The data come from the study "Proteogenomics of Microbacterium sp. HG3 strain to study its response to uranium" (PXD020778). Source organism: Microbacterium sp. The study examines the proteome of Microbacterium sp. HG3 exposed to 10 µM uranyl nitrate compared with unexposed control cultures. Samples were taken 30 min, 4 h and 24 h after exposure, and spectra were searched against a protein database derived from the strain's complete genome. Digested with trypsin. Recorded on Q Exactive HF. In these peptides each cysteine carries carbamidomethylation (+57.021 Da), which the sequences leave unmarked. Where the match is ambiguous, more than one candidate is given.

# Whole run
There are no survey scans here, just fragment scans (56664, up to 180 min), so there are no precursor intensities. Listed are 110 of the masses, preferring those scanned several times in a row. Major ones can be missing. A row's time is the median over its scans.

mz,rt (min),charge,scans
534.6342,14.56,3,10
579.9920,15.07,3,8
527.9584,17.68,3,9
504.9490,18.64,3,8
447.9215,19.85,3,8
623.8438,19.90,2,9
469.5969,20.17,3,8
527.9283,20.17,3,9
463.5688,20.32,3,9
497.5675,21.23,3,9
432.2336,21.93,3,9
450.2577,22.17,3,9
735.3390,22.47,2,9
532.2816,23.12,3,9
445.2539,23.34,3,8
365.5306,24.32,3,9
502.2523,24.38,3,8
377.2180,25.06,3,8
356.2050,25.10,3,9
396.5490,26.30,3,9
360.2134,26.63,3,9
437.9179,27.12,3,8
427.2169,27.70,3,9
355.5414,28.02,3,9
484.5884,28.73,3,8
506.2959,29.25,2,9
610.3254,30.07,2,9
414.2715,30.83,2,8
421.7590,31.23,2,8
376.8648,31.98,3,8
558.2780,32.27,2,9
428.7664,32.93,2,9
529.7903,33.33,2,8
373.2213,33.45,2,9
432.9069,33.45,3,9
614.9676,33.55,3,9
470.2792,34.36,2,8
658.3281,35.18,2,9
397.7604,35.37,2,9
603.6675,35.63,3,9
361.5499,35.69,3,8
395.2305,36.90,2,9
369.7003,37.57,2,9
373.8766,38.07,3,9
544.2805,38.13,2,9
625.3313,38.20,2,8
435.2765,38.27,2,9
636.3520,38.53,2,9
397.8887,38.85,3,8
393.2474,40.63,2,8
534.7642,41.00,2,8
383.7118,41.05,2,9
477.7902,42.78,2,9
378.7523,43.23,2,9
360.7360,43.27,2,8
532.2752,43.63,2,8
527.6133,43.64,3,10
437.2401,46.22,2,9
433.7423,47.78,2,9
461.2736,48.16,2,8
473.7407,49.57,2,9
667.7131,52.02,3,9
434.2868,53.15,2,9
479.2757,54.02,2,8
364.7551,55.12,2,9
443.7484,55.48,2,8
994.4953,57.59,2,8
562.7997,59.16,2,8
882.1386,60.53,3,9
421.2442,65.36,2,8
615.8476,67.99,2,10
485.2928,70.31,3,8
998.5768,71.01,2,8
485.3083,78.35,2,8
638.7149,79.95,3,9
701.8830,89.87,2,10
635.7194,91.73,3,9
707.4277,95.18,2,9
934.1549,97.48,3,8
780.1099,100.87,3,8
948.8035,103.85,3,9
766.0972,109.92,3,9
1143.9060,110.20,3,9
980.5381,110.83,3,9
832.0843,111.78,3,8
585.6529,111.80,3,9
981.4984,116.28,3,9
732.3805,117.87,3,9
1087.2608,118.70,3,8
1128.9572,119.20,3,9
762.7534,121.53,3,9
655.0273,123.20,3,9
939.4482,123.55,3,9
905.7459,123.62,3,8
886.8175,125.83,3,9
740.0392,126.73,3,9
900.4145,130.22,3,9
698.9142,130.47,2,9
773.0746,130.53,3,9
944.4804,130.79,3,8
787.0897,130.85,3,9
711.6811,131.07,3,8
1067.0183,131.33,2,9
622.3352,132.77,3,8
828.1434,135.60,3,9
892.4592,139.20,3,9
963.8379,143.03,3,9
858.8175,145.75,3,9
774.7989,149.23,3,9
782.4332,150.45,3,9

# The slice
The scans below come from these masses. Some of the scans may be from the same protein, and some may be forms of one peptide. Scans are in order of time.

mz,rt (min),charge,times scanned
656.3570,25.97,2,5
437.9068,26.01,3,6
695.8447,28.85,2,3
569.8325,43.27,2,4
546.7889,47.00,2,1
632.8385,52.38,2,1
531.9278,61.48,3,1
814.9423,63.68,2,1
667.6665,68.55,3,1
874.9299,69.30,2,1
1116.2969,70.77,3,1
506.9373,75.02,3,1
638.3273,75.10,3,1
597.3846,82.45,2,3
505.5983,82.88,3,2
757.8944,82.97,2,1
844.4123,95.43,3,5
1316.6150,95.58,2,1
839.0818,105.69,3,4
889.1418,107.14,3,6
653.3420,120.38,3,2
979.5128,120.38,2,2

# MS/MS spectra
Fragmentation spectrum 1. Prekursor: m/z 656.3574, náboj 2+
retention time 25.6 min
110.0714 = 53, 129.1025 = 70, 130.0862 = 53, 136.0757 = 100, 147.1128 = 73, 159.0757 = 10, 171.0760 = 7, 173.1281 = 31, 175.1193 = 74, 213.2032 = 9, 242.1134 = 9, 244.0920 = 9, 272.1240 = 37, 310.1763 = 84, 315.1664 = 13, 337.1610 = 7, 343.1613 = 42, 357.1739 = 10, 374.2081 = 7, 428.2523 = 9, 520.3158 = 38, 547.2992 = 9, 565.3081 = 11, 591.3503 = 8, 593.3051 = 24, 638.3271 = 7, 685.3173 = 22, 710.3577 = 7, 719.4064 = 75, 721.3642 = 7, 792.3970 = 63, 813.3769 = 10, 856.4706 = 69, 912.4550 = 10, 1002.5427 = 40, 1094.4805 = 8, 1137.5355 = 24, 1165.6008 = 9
Assignment: VGDAIHGAAPIYK (0.99)
Labelled peaks:
147.1128,y1 +K
310.1763,y2 +Y
520.3158,y4 +PI
591.3503,y5 +A
719.4064,y7 +GA
856.4706,y8 +H
272.1240,b3 +VGD
343.1613,b4 +A
593.3051,b6 +IH
721.3642,b8 +GA
792.3970,b9 +A
1002.5427,b11 +PI
1165.6008,b12 +Y
130.0862,y1-NH3
129.1025,a2
315.1664,a4
565.3081,a6
244.0920,internal-GDA
337.1610,internal-HGAA
374.2081,internal-PIY
110.0714,imm. H
136.0757,imm. Y

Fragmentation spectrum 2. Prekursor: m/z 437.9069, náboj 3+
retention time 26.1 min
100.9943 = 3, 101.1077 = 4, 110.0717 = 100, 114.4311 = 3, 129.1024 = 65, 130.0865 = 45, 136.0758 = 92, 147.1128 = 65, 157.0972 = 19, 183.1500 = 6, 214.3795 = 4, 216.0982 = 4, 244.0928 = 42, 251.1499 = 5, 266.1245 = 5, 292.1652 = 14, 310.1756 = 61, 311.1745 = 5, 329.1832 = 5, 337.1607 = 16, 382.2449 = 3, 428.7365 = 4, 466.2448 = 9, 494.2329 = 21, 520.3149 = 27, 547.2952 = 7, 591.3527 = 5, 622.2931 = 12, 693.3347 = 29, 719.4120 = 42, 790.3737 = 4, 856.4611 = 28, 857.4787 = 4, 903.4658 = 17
The same neutral mass as scan 1, in a different charge state. The peaks in common include that scan's y1, y2, y4, y5, y7 and y8.
Assignment: VGDAIHGAAPIYK (0.99)
Labelled peaks:
147.1128,y1 +K
310.1756,y2 +Y
520.3149,y4 +PI
591.3527,y5 +A
719.4120,y7 +GA
856.4611,y8 +H
428.7365,y8++
157.0972,b2 +VG
130.0865,y1-NH3
292.1652,y2-H2O
129.1024,a2
244.0928,internal-GDA
251.1499,internal-IH
266.1245,internal-HGA
337.1607,internal-HGAA
101.1077,imm. K
110.0717,imm. H
136.0758,imm. Y

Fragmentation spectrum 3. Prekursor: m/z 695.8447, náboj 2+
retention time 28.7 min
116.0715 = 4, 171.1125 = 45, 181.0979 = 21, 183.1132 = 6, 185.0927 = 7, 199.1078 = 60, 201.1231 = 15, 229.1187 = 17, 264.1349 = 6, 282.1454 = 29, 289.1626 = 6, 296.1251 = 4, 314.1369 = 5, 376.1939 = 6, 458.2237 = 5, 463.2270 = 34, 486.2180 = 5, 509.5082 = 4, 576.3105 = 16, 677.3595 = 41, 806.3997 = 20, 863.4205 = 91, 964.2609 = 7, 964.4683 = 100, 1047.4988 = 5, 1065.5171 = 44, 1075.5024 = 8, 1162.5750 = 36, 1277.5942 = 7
Assignment: IDPTTGETLSSGGR (0.99)
Labelled peaks:
289.1626,y3 +GGR
376.1939,y4 +S
463.2270,y5 +S
576.3105,y6 +L
677.3595,y7 +T
806.3997,y8 +E
863.4205,y9 +G
964.4683,y10 +T
1065.5171,y11 +T
1162.5750,y12 +P
1277.5942,y13 +D
229.1187,b2 +ID
1047.4988,y11-H2O
201.1231,a2
171.1125,internal-PT-CO
181.0979,internal-PT-H2O
199.1078,internal-PT
296.1251,internal-DPT-H2O
314.1369,internal-DPT
486.2180,internal-PTTGE

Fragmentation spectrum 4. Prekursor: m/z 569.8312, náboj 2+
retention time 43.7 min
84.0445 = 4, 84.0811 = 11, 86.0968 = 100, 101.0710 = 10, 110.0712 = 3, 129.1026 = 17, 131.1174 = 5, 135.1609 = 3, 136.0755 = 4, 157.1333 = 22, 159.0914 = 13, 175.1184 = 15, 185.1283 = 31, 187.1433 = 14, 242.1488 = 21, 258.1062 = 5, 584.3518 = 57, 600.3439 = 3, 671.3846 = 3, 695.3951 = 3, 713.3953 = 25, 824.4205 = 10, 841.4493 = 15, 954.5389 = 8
Assignment: LALQEPGAIAR (0.99)
Labelled peaks:
175.1184,y1 +R
584.3518,y6
713.3953,y7 +E
841.4493,y8 +Q
954.5389,y9 +L
185.1283,b2 +LA
824.4205,y8-NH3
157.1333,a2
242.1488,internal-LQ
258.1062,internal-QE
84.0445,imm. E-H2O
86.0968,imm. L/I
101.0710,imm. Q

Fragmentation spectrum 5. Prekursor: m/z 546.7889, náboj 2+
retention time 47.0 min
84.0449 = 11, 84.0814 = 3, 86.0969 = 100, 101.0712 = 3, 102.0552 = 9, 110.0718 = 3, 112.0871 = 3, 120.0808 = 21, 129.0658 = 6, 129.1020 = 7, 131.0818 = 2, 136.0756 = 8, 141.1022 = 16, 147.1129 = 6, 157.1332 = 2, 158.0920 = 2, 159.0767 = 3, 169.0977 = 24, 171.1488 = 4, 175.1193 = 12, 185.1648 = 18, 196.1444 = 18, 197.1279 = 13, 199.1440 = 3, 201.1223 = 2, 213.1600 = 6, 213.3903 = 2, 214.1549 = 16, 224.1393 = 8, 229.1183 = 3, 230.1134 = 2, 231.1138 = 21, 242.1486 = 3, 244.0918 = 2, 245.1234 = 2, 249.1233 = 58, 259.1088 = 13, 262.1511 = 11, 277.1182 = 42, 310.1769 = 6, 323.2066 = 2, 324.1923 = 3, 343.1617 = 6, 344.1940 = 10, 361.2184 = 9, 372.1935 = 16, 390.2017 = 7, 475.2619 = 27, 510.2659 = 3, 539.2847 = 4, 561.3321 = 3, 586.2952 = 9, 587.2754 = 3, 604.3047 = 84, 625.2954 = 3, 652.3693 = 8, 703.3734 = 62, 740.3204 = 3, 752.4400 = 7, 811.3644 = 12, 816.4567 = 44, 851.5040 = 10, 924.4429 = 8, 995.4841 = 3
Assignment: EFLVENVSR (0.99)
Labelled peaks:
175.1193,y1 +R
262.1511,y2 +S
361.2184,y3 +V
475.2619,y4 +N
604.3047,y5 +E
703.3734,y6 +V
816.4567,y7 +L
277.1182,b2 +EF
390.2017,b3 +L
158.0920,y1-NH3
245.1234,y2-NH3
344.1940,y3-NH3
586.2952,y5-H2O
587.2754,y5-NH3
259.1088,b2-H2O
372.1935,b3-H2O
102.0552,a1
249.1233,a2
185.1648,internal-LV-CO
201.1223,internal-VE-CO
213.1600,internal-LV
229.1183,internal-VE
244.0918,internal-EN
343.1617,internal-VEN
84.0449,imm. E-H2O
86.0969,imm. L/I
112.0871,imm. R-NH3
120.0808,imm. F

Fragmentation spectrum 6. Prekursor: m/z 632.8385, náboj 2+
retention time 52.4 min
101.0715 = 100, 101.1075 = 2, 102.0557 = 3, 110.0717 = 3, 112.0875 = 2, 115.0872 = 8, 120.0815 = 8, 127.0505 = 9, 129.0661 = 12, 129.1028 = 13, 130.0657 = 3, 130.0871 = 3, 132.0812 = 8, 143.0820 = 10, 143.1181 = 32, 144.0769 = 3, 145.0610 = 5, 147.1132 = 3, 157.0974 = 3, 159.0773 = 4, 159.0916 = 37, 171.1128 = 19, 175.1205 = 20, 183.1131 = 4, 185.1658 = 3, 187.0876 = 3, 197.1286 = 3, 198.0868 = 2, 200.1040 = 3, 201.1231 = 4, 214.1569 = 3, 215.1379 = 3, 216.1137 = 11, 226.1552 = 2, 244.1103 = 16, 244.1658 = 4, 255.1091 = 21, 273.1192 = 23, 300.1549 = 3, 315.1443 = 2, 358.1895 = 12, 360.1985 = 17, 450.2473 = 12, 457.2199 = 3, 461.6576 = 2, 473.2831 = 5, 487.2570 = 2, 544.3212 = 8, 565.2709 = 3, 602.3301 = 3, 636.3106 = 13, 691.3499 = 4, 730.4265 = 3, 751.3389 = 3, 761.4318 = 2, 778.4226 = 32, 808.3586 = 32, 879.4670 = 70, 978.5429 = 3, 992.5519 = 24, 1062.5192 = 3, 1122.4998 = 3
Assignment: GSQITFSALGQR (0.99)
Labelled peaks:
175.1205,y1 +R
360.1985,y3 +GQ
473.2831,y4 +L
544.3212,y5 +A
778.4226,y7 +FS
879.4670,y8 +T
992.5519,y9 +I
145.0610,b2 +GS
273.1192,b3 +Q
487.2570,b5 +IT
127.0505,b2-H2O
255.1091,b3-H2O
101.0715,imm. Q
112.0875,imm. R-NH3
120.0815,imm. F
Looks chimeric with: AAGWAGDADAFGR/2 at m/z 632.79, with b2 143.0820, b3 200.1040, y4 450.2473, b5 457.2199, y5 565.2709, y6 636.3106, y7 751.3389, y8 808.3586, y11 1122.4998

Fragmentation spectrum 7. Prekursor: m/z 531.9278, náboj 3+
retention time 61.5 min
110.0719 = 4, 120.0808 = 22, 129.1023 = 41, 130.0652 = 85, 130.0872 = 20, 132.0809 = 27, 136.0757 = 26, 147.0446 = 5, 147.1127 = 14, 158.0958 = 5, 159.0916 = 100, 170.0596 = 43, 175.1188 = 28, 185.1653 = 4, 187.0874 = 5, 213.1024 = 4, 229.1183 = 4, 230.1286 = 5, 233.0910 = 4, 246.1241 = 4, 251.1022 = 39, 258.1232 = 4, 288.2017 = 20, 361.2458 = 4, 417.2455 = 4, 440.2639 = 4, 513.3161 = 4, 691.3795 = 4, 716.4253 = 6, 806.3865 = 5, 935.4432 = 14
Assignment: WASWKEDSGWTIK (0.90)
Labelled peaks:
147.1127,y1 +K
361.2458,y3 +TI
691.3795,y6 +SGW
935.4432,y8 +ED
258.1232,b2 +WA
129.1023,y1-H2O
130.0872,y1-NH3
230.1286,a2
159.0916,imm. W

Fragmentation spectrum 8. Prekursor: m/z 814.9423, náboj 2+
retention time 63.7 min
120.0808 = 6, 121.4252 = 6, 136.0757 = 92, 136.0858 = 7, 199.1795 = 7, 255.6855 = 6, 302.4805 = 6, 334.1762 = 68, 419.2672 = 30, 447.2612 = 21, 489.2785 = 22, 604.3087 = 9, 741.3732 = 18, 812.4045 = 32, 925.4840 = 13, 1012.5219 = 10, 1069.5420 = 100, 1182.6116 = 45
Assignment: IGYLIGSLAHDSINR (0.99)
Labelled peaks:
489.2785,y4
604.3087,y5 +D
741.3732,y6 +H
812.4045,y7 +A
925.4840,y8 +L
1012.5219,y9 +S
1069.5420,y10 +G
1182.6116,y11 +I
334.1762,b3 +IGY
447.2612,b4 +L
419.2672,a4
136.0757,imm. Y

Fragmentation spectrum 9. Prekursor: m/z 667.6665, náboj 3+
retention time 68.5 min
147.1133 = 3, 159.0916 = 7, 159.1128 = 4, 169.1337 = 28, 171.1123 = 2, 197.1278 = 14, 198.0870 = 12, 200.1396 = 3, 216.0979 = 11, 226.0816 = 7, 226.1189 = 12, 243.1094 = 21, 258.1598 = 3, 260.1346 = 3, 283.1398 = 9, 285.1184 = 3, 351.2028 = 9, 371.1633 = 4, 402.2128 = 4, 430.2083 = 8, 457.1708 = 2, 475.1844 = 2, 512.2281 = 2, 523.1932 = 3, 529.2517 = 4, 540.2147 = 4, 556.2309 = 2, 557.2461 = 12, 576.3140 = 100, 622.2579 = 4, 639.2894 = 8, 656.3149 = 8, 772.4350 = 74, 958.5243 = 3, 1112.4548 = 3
Assignment: GANQWVGDSQSVPVPQGFK (0.99)
Labelled peaks:
147.1133,y1 +K
351.2028,y3 +GF
576.3140,y5 +PQ
772.4350,y7 +PV
243.1094,b3 +GAN
371.1633,b4 +Q
557.2461,b5 +W
656.3149,b6 +V
226.0816,b3-NH3
540.2147,b5-NH3
639.2894,b6-NH3
529.2517,a5
169.1337,internal-VP-CO
197.1278,internal-VP
198.0870,internal-SQ-H2O
216.0979,internal-SQ
226.1189,internal-PQ
283.1398,internal-PQG
430.2083,internal-PQGF
159.0916,imm. W

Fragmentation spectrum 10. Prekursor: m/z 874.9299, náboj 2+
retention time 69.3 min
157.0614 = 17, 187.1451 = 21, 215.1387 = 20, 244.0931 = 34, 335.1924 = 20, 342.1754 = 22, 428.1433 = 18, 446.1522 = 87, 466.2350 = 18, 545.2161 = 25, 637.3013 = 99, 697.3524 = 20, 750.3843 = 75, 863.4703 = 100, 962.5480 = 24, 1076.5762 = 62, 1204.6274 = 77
Assignment: SDQDVQNVLLGNMSTK (0.99)
Labelled peaks:
335.1924,y3 +STK
466.2350,y4 +M
637.3013,y6 +GN
750.3843,y7 +L
863.4703,y8 +L
962.5480,y9 +V
1076.5762,y10 +N
1204.6274,y11 +Q
446.1522,b4
545.2161,b5 +V
428.1433,b4-H2O
244.0931,internal-DQ
342.1754,internal-VQN

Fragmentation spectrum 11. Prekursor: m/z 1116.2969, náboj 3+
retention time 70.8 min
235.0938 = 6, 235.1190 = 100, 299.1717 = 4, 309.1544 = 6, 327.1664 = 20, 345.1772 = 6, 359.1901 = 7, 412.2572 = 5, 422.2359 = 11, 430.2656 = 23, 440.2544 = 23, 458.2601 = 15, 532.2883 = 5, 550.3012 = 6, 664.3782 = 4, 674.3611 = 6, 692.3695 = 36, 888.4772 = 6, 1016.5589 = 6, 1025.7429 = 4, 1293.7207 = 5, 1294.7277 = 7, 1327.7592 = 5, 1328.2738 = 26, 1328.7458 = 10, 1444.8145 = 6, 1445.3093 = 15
Assignment: unknown
Part of the spectrum fits: VGSTIPHPVQGEAAAGVVLLRPAAAGTGVIAGGPVR/3 at m/z 1115.96, with b4 345.1772, b5 458.2601, b7 692.3695, b10 1016.5589, y15 1293.7207

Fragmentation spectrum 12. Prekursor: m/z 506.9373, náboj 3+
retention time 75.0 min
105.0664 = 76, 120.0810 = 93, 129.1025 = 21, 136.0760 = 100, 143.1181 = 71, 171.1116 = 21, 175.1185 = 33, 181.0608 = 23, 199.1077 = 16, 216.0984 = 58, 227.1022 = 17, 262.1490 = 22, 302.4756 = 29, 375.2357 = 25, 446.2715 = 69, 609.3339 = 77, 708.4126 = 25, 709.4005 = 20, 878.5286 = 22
Assignment: SQPEGAAGIVYALSR (0.99)
Labelled peaks:
175.1185,y1 +R
262.1490,y2 +S
375.2357,y3 +L
446.2715,y4 +A
609.3339,y5 +Y
708.4126,y6 +V
216.0984,b2 +SQ
143.1181,internal-GI-CO
171.1116,internal-GI
199.1077,internal-PE-CO
227.1022,internal-PE
136.0760,imm. Y

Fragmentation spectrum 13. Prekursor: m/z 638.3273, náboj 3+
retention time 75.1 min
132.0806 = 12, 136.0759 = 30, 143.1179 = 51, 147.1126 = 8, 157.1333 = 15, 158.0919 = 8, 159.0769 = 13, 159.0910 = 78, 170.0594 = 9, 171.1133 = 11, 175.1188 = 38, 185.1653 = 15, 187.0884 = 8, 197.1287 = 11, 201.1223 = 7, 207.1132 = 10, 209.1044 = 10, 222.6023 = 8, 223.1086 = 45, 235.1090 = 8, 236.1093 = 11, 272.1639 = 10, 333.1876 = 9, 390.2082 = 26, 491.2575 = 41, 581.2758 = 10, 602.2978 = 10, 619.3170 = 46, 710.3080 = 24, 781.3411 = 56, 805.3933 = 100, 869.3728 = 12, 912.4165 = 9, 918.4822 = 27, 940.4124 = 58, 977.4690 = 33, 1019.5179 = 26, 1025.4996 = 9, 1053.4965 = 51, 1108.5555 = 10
Assignment: AHGSLDEALTLWQTGSAR (0.90)
Labelled peaks:
175.1188,y1 +R
333.1876,y3 +SA
390.2082,y4 +G
491.2575,y5 +T
619.3170,y6 +Q
805.3933,y7 +W
918.4822,y8 +L
1019.5179,y9 +T
209.1044,b2 +AH
581.2758,b6
710.3080,b7 +E
781.3411,b8 +A
1108.5555,b11 +LTL
158.0919,y1-NH3
602.2978,y6-NH3
977.4690,b10-H2O
159.0769,internal-TG
201.1223,internal-SL
159.0910,imm. W

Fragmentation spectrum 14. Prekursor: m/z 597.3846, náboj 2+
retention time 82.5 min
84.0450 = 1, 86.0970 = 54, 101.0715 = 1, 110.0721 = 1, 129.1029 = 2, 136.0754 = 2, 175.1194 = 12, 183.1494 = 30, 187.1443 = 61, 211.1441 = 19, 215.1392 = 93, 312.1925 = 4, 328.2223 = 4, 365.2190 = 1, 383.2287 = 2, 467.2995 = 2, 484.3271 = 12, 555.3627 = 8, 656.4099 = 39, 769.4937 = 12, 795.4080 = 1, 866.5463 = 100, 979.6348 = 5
Assignment: TLIPLTAPLVR (0.99)
Labelled peaks:
175.1194,y1 +R
484.3271,y4 +PLV
555.3627,y5 +A
656.4099,y6 +T
769.4937,y7 +L
866.5463,y8 +P
979.6348,y9 +I
215.1392,b2 +TL
328.2223,b3 +I
467.2995,y4-NH3
187.1443,a2
183.1494,internal-IP-CO
211.1441,internal-IP
312.1925,internal-PLT
383.2287,internal-PLTA
86.0970,imm. L/I

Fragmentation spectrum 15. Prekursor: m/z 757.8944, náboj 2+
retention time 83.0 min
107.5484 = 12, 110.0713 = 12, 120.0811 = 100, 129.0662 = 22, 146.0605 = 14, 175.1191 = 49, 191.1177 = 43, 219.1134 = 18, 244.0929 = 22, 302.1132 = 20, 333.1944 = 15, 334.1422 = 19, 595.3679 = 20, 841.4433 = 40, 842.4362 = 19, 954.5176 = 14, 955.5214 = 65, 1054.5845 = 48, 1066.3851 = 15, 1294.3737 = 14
Assignment: AFDQVLMDVALHR (0.99)
Labelled peaks:
175.1191,y1 +R
595.3679,y5
841.4433,y7 +MD
954.5176,y8 +L
219.1134,b2 +AF
334.1422,b3 +D
191.1177,a2
244.0929,internal-DQ
110.0713,imm. H
120.0811,imm. F

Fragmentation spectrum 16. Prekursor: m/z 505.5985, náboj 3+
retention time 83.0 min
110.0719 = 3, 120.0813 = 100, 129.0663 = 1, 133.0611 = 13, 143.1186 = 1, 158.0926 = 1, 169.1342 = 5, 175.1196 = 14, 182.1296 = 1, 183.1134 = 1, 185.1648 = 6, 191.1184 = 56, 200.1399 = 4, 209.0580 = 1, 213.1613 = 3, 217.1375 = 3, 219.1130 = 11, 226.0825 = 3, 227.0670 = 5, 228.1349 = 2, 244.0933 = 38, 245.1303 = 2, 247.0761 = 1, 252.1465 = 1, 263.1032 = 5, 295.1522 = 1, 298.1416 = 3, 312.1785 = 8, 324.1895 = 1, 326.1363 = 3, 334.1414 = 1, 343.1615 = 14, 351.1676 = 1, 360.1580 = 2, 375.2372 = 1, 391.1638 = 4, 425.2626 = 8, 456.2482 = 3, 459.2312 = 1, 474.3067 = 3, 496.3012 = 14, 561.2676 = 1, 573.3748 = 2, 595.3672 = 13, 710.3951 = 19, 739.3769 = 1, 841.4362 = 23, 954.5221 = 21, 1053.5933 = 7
The same neutral mass as scan 15, at another charge and at about the same time. Shared peaks include scan 15's b2, b3, y1, y5, y7 and y8.
Assignment: AFDQVLMDVALHR (0.99)
Labelled peaks:
175.1196,y1 +R
312.1785,y2 +H
425.2626,y3 +L
496.3012,y4 +A
595.3672,y5 +V
710.3951,y6 +D
841.4362,y7 +M
954.5221,y8 +L
1053.5933,y9 +V
219.1130,b2 +AF
334.1414,b3 +D
561.2676,b5 +QV
158.0926,y1-NH3
295.1522,y2-NH3
191.1184,a2
185.1648,internal-VL-CO
200.1399,internal-QV-CO
213.1613,internal-VL
217.1375,internal-LM-CO
228.1349,internal-QV
244.0933,internal-DQ
245.1303,internal-LM
247.0761,internal-MD
263.1032,internal-FD
343.1615,internal-DQV
360.1580,internal-LMD
391.1638,internal-FDQ
456.2482,internal-DQVL
459.2312,internal-VLMD
110.0719,imm. H
120.0813,imm. F

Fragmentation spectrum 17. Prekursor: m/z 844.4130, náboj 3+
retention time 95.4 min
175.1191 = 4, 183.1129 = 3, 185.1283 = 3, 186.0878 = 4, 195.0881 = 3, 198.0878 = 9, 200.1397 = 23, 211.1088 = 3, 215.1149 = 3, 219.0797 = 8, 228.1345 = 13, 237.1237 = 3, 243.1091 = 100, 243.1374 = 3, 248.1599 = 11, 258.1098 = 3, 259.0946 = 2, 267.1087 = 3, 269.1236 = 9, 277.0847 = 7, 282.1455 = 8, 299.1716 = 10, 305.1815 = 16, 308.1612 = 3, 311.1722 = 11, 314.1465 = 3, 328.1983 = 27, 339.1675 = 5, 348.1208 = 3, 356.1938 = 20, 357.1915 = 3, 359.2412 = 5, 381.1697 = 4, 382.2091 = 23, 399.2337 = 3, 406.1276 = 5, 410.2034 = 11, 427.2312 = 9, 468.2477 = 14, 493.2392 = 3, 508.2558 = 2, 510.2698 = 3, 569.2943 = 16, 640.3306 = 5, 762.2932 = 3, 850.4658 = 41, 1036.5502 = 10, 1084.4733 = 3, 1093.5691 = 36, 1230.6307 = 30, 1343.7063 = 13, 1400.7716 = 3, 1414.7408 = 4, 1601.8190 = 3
Assignment: GANLAM[Oxidation]EEVDAAIHGWPLATYGTK (0.99)
Labelled peaks:
248.1599,y2 +TK
305.1815,y3 +G
468.2477,y4 +Y
569.2943,y5 +T
640.3306,y6 +A
850.4658,y8 +PL
1036.5502,y9 +W
1093.5691,y10 +G
1230.6307,y11 +H
1343.7063,y12 +I
1414.7408,y13 +A
243.1091,b3 +GAN
356.1938,b4 +L
427.2312,b5 +A
510.2698,y9-NH3++
339.1675,b4-NH3
410.2034,b5-NH3
215.1149,a3
328.1983,a4
399.2337,a5
185.1283,internal-LA
186.0878,internal-AN
195.0881,internal-HG
200.1397,internal-NL-CO
219.0797,internal-AM[Oxidation]
228.1345,internal-NL
258.1098,internal-DAA
259.0946,internal-EE
277.0847,internal-M[Oxidation]E
299.1716,internal-ANL
348.1208,internal-AM[Oxidation]E
381.1697,internal-HGW
406.1276,internal-M[Oxidation]EE

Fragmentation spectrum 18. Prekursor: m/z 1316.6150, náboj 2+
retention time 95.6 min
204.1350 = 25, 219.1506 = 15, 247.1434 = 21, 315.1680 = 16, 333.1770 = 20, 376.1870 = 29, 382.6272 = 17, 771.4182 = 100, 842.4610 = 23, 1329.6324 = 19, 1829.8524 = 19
Assignment: VFELLDAEEQEADDADAPELVEGK (0.90)
Labelled peaks:
204.1350,y2 +GK
333.1770,y3 +E
771.4182,y7
842.4610,y8 +A
1329.6324,y13
247.1434,b2 +VF
376.1870,b3 +E
315.1680,y3-H2O
219.1506,a2

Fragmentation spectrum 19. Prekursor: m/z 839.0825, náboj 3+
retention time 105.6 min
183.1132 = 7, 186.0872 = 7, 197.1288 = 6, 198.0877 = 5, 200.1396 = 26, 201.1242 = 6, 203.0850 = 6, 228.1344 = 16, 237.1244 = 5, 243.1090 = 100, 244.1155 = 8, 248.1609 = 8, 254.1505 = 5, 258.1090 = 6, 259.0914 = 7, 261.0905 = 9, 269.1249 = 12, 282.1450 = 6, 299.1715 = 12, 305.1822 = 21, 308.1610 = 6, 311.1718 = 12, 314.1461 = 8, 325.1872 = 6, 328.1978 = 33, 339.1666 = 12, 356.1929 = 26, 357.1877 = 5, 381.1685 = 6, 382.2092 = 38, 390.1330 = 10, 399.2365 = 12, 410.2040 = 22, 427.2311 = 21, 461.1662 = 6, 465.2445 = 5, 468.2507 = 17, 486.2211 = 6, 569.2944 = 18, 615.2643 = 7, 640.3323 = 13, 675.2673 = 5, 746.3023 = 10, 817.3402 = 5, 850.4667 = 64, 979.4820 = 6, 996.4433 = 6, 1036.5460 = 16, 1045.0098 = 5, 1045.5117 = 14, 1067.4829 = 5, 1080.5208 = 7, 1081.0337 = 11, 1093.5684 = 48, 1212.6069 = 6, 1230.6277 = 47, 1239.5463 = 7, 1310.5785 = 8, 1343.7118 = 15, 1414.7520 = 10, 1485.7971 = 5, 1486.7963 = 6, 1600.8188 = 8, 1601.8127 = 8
Compared with scan 17, this peptide measures about 15.99 Da lighter. The peaks in common include that scan's y5, y6, y8, y9, y10, y11, y12 and y13.
Assignment: GANLAMEEVDAAIHGWPLATYGTK (0.99)
Labelled peaks:
248.1609,y2 +TK
305.1822,y3 +G
468.2507,y4 +Y
569.2944,y5 +T
640.3323,y6 +A
850.4667,y8 +PL
1036.5460,y9 +W
1093.5684,y10 +G
1230.6277,y11 +H
1343.7118,y12 +I
1414.7520,y13 +A
1485.7971,y14 +A
1600.8188,y15 +D
979.4820,y18++ +EEV
1045.0098,y19++ +M
1080.5208,y20++ +A
243.1090,b3 +GAN
356.1929,b4 +L
427.2311,b5 +A
1212.6069,y11-H2O
339.1666,b4-NH3
410.2040,b5-NH3
328.1978,a4
399.2365,a5
186.0872,internal-AN
200.1396,internal-NL-CO
203.0850,internal-AM
228.1344,internal-NL
258.1090,internal-DAA
259.0914,internal-EE
261.0905,internal-ME
299.1715,internal-ANL
381.1685,internal-HGW
390.1330,internal-MEE
1486.7963,y14 M+1
1601.8127,y15 M+1

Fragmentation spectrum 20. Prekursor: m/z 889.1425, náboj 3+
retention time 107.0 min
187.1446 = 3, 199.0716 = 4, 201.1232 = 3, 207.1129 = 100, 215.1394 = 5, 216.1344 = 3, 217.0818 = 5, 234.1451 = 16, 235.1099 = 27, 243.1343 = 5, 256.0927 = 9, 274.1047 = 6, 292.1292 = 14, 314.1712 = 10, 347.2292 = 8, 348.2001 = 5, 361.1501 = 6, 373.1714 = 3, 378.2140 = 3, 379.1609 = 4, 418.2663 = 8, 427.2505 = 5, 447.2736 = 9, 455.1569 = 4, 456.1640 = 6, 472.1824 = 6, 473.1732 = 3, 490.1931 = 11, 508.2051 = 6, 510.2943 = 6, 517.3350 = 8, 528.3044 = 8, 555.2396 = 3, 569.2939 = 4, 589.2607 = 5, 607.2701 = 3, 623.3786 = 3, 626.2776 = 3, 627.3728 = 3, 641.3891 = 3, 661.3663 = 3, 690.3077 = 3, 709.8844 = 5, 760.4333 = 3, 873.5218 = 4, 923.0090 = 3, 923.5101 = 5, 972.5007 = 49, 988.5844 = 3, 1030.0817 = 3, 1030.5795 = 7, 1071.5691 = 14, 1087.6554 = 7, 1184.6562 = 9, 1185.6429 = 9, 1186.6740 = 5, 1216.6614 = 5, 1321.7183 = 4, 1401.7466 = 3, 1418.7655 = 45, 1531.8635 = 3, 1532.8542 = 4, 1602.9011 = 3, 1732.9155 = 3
Assignment: SFGSEVTIIEALPHLVPNEDVALSK (0.99)
Labelled peaks:
234.1451,y2 +SK
347.2292,y3 +L
418.2663,y4 +A
517.3350,y5 +V
972.5007,y9
1071.5691,y10 +V
1184.6562,y11 +L
1321.7183,y12 +H
661.3663,y12++
1418.7655,y13 +P
709.8844,y13++
1531.8635,y14 +L
1602.9011,y15 +A
923.0090,y17++ +IE
1030.0817,y19++ +TI
235.1099,b2 +SF
292.1292,b3 +G
379.1609,b4 +S
508.2051,b5 +E
607.2701,b6 +V
216.1344,y2-H2O
201.1232,y4-NH3++
1401.7466,y13-NH3
361.1501,b4-H2O
490.1931,b5-H2O
589.2607,b6-H2O
690.3077,b7-H2O
207.1129,a2
187.1446,internal-TI-CO
199.0716,internal-SE-H2O
215.1394,internal-TI
217.0818,internal-SE
243.1343,internal-IE
256.0927,internal-GSE-H2O
274.1047,internal-GSE
314.1712,internal-IEA
373.1714,internal-GSEV
447.2736,internal-PHLV
555.2396,internal-PNEDV
626.2776,internal-PNEDVA
923.5101,y17++ M+1
1030.5795,y19++ M+1
1532.8542,y14 M+1

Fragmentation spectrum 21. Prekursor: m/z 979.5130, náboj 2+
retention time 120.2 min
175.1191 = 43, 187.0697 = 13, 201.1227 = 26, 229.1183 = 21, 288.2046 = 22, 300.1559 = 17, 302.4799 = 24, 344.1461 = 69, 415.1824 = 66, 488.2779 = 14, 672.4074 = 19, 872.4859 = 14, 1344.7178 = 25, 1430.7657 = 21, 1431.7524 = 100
Assignment: DLDALSTEQLAELAAEIR (0.99)
Labelled peaks:
175.1191,y1 +R
288.2046,y2 +I
488.2779,y4 +AE
672.4074,y6 +LA
872.4859,y8 +AE
1430.7657,y13
229.1183,b2 +DL
344.1461,b3 +D
415.1824,b4 +A
201.1227,a2
187.0697,internal-DA
300.1559,internal-LDA

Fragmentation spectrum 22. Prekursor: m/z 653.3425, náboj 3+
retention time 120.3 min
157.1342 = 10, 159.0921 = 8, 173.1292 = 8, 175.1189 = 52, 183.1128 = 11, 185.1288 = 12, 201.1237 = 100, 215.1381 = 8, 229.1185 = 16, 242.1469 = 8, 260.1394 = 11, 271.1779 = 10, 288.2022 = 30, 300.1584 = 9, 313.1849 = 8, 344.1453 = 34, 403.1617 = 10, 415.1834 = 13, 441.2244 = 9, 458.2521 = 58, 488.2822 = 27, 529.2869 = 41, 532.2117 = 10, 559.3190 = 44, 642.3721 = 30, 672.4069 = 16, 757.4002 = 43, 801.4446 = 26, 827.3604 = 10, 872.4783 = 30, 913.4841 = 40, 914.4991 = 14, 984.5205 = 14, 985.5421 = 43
Same neutral mass as scan 21, at another charge and at about the same time. Shared peaks include scan 21's b2, b3, b4, y1, y2, y4, y6 and y8.
Assignment: DLDALSTEQLAELAAEIR (0.99)
Labelled peaks:
175.1189,y1 +R
288.2022,y2 +I
488.2822,y4 +AE
559.3190,y5 +A
672.4069,y6 +L
801.4446,y7 +E
872.4783,y8 +A
229.1185,b2 +DL
344.1453,b3 +D
415.1834,b4 +A
271.1779,y2-NH3
913.4841,y17-NH3++
201.1237,a2
157.1342,internal-AL-CO
185.1288,internal-AL
313.1849,internal-QLA

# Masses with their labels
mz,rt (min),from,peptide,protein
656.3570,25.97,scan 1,VGDAIHGAAPIYK,-
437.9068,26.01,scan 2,VGDAIHGAAPIYK,-
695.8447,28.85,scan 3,IDPTTGETLSSGGR,dxs
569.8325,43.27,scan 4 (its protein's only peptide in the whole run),LALQEPGAIAR,OmpR/PhoB-type domain-containing protein (A0A4Y4B6F7) (rests on one peptide)
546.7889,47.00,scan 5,EFLVENVSR,dxs
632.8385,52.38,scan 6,GSQITFSALGQR,-
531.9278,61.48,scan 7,WASWKEDSGWTIK,-
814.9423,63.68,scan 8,IGYLIGSLAHDSINR,-
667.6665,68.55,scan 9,GANQWVGDSQSVPVPQGFK,-
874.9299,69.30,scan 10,SDQDVQNVLLGNMSTK,-
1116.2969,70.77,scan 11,unknown,-
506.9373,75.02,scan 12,SQPEGAAGIVYALSR,-
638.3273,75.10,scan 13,AHGSLDEALTLWQTGSAR,-
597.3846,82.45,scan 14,TLIPLTAPLVR,rsmG
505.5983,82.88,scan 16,AFDQVLMDVALHR,dxs
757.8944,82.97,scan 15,AFDQVLMDVALHR,dxs
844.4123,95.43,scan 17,GANLAM[Oxidation]EEVDAAIHGWPLATYGTK,-
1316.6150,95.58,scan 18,VFELLDAEEQEADDADAPELVEGK,-
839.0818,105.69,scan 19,GANLAMEEVDAAIHGWPLATYGTK,-
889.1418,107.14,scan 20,SFGSEVTIIEALPHLVPNEDVALSK,-
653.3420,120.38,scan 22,DLDALSTEQLAELAAEIR,dxs
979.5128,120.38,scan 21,DLDALSTEQLAELAAEIR,dxs

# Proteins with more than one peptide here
- Scans 3, 5, 15, 16, 21 and 22: 4 peptides of 1-deoxy-D-xylulose-5-phosphate synthase (dxs, A0AAD3X5I3, Microbacterium maritypicum). These scans cover residues 12-38, 304-317 and 397-409 of its 646 residues.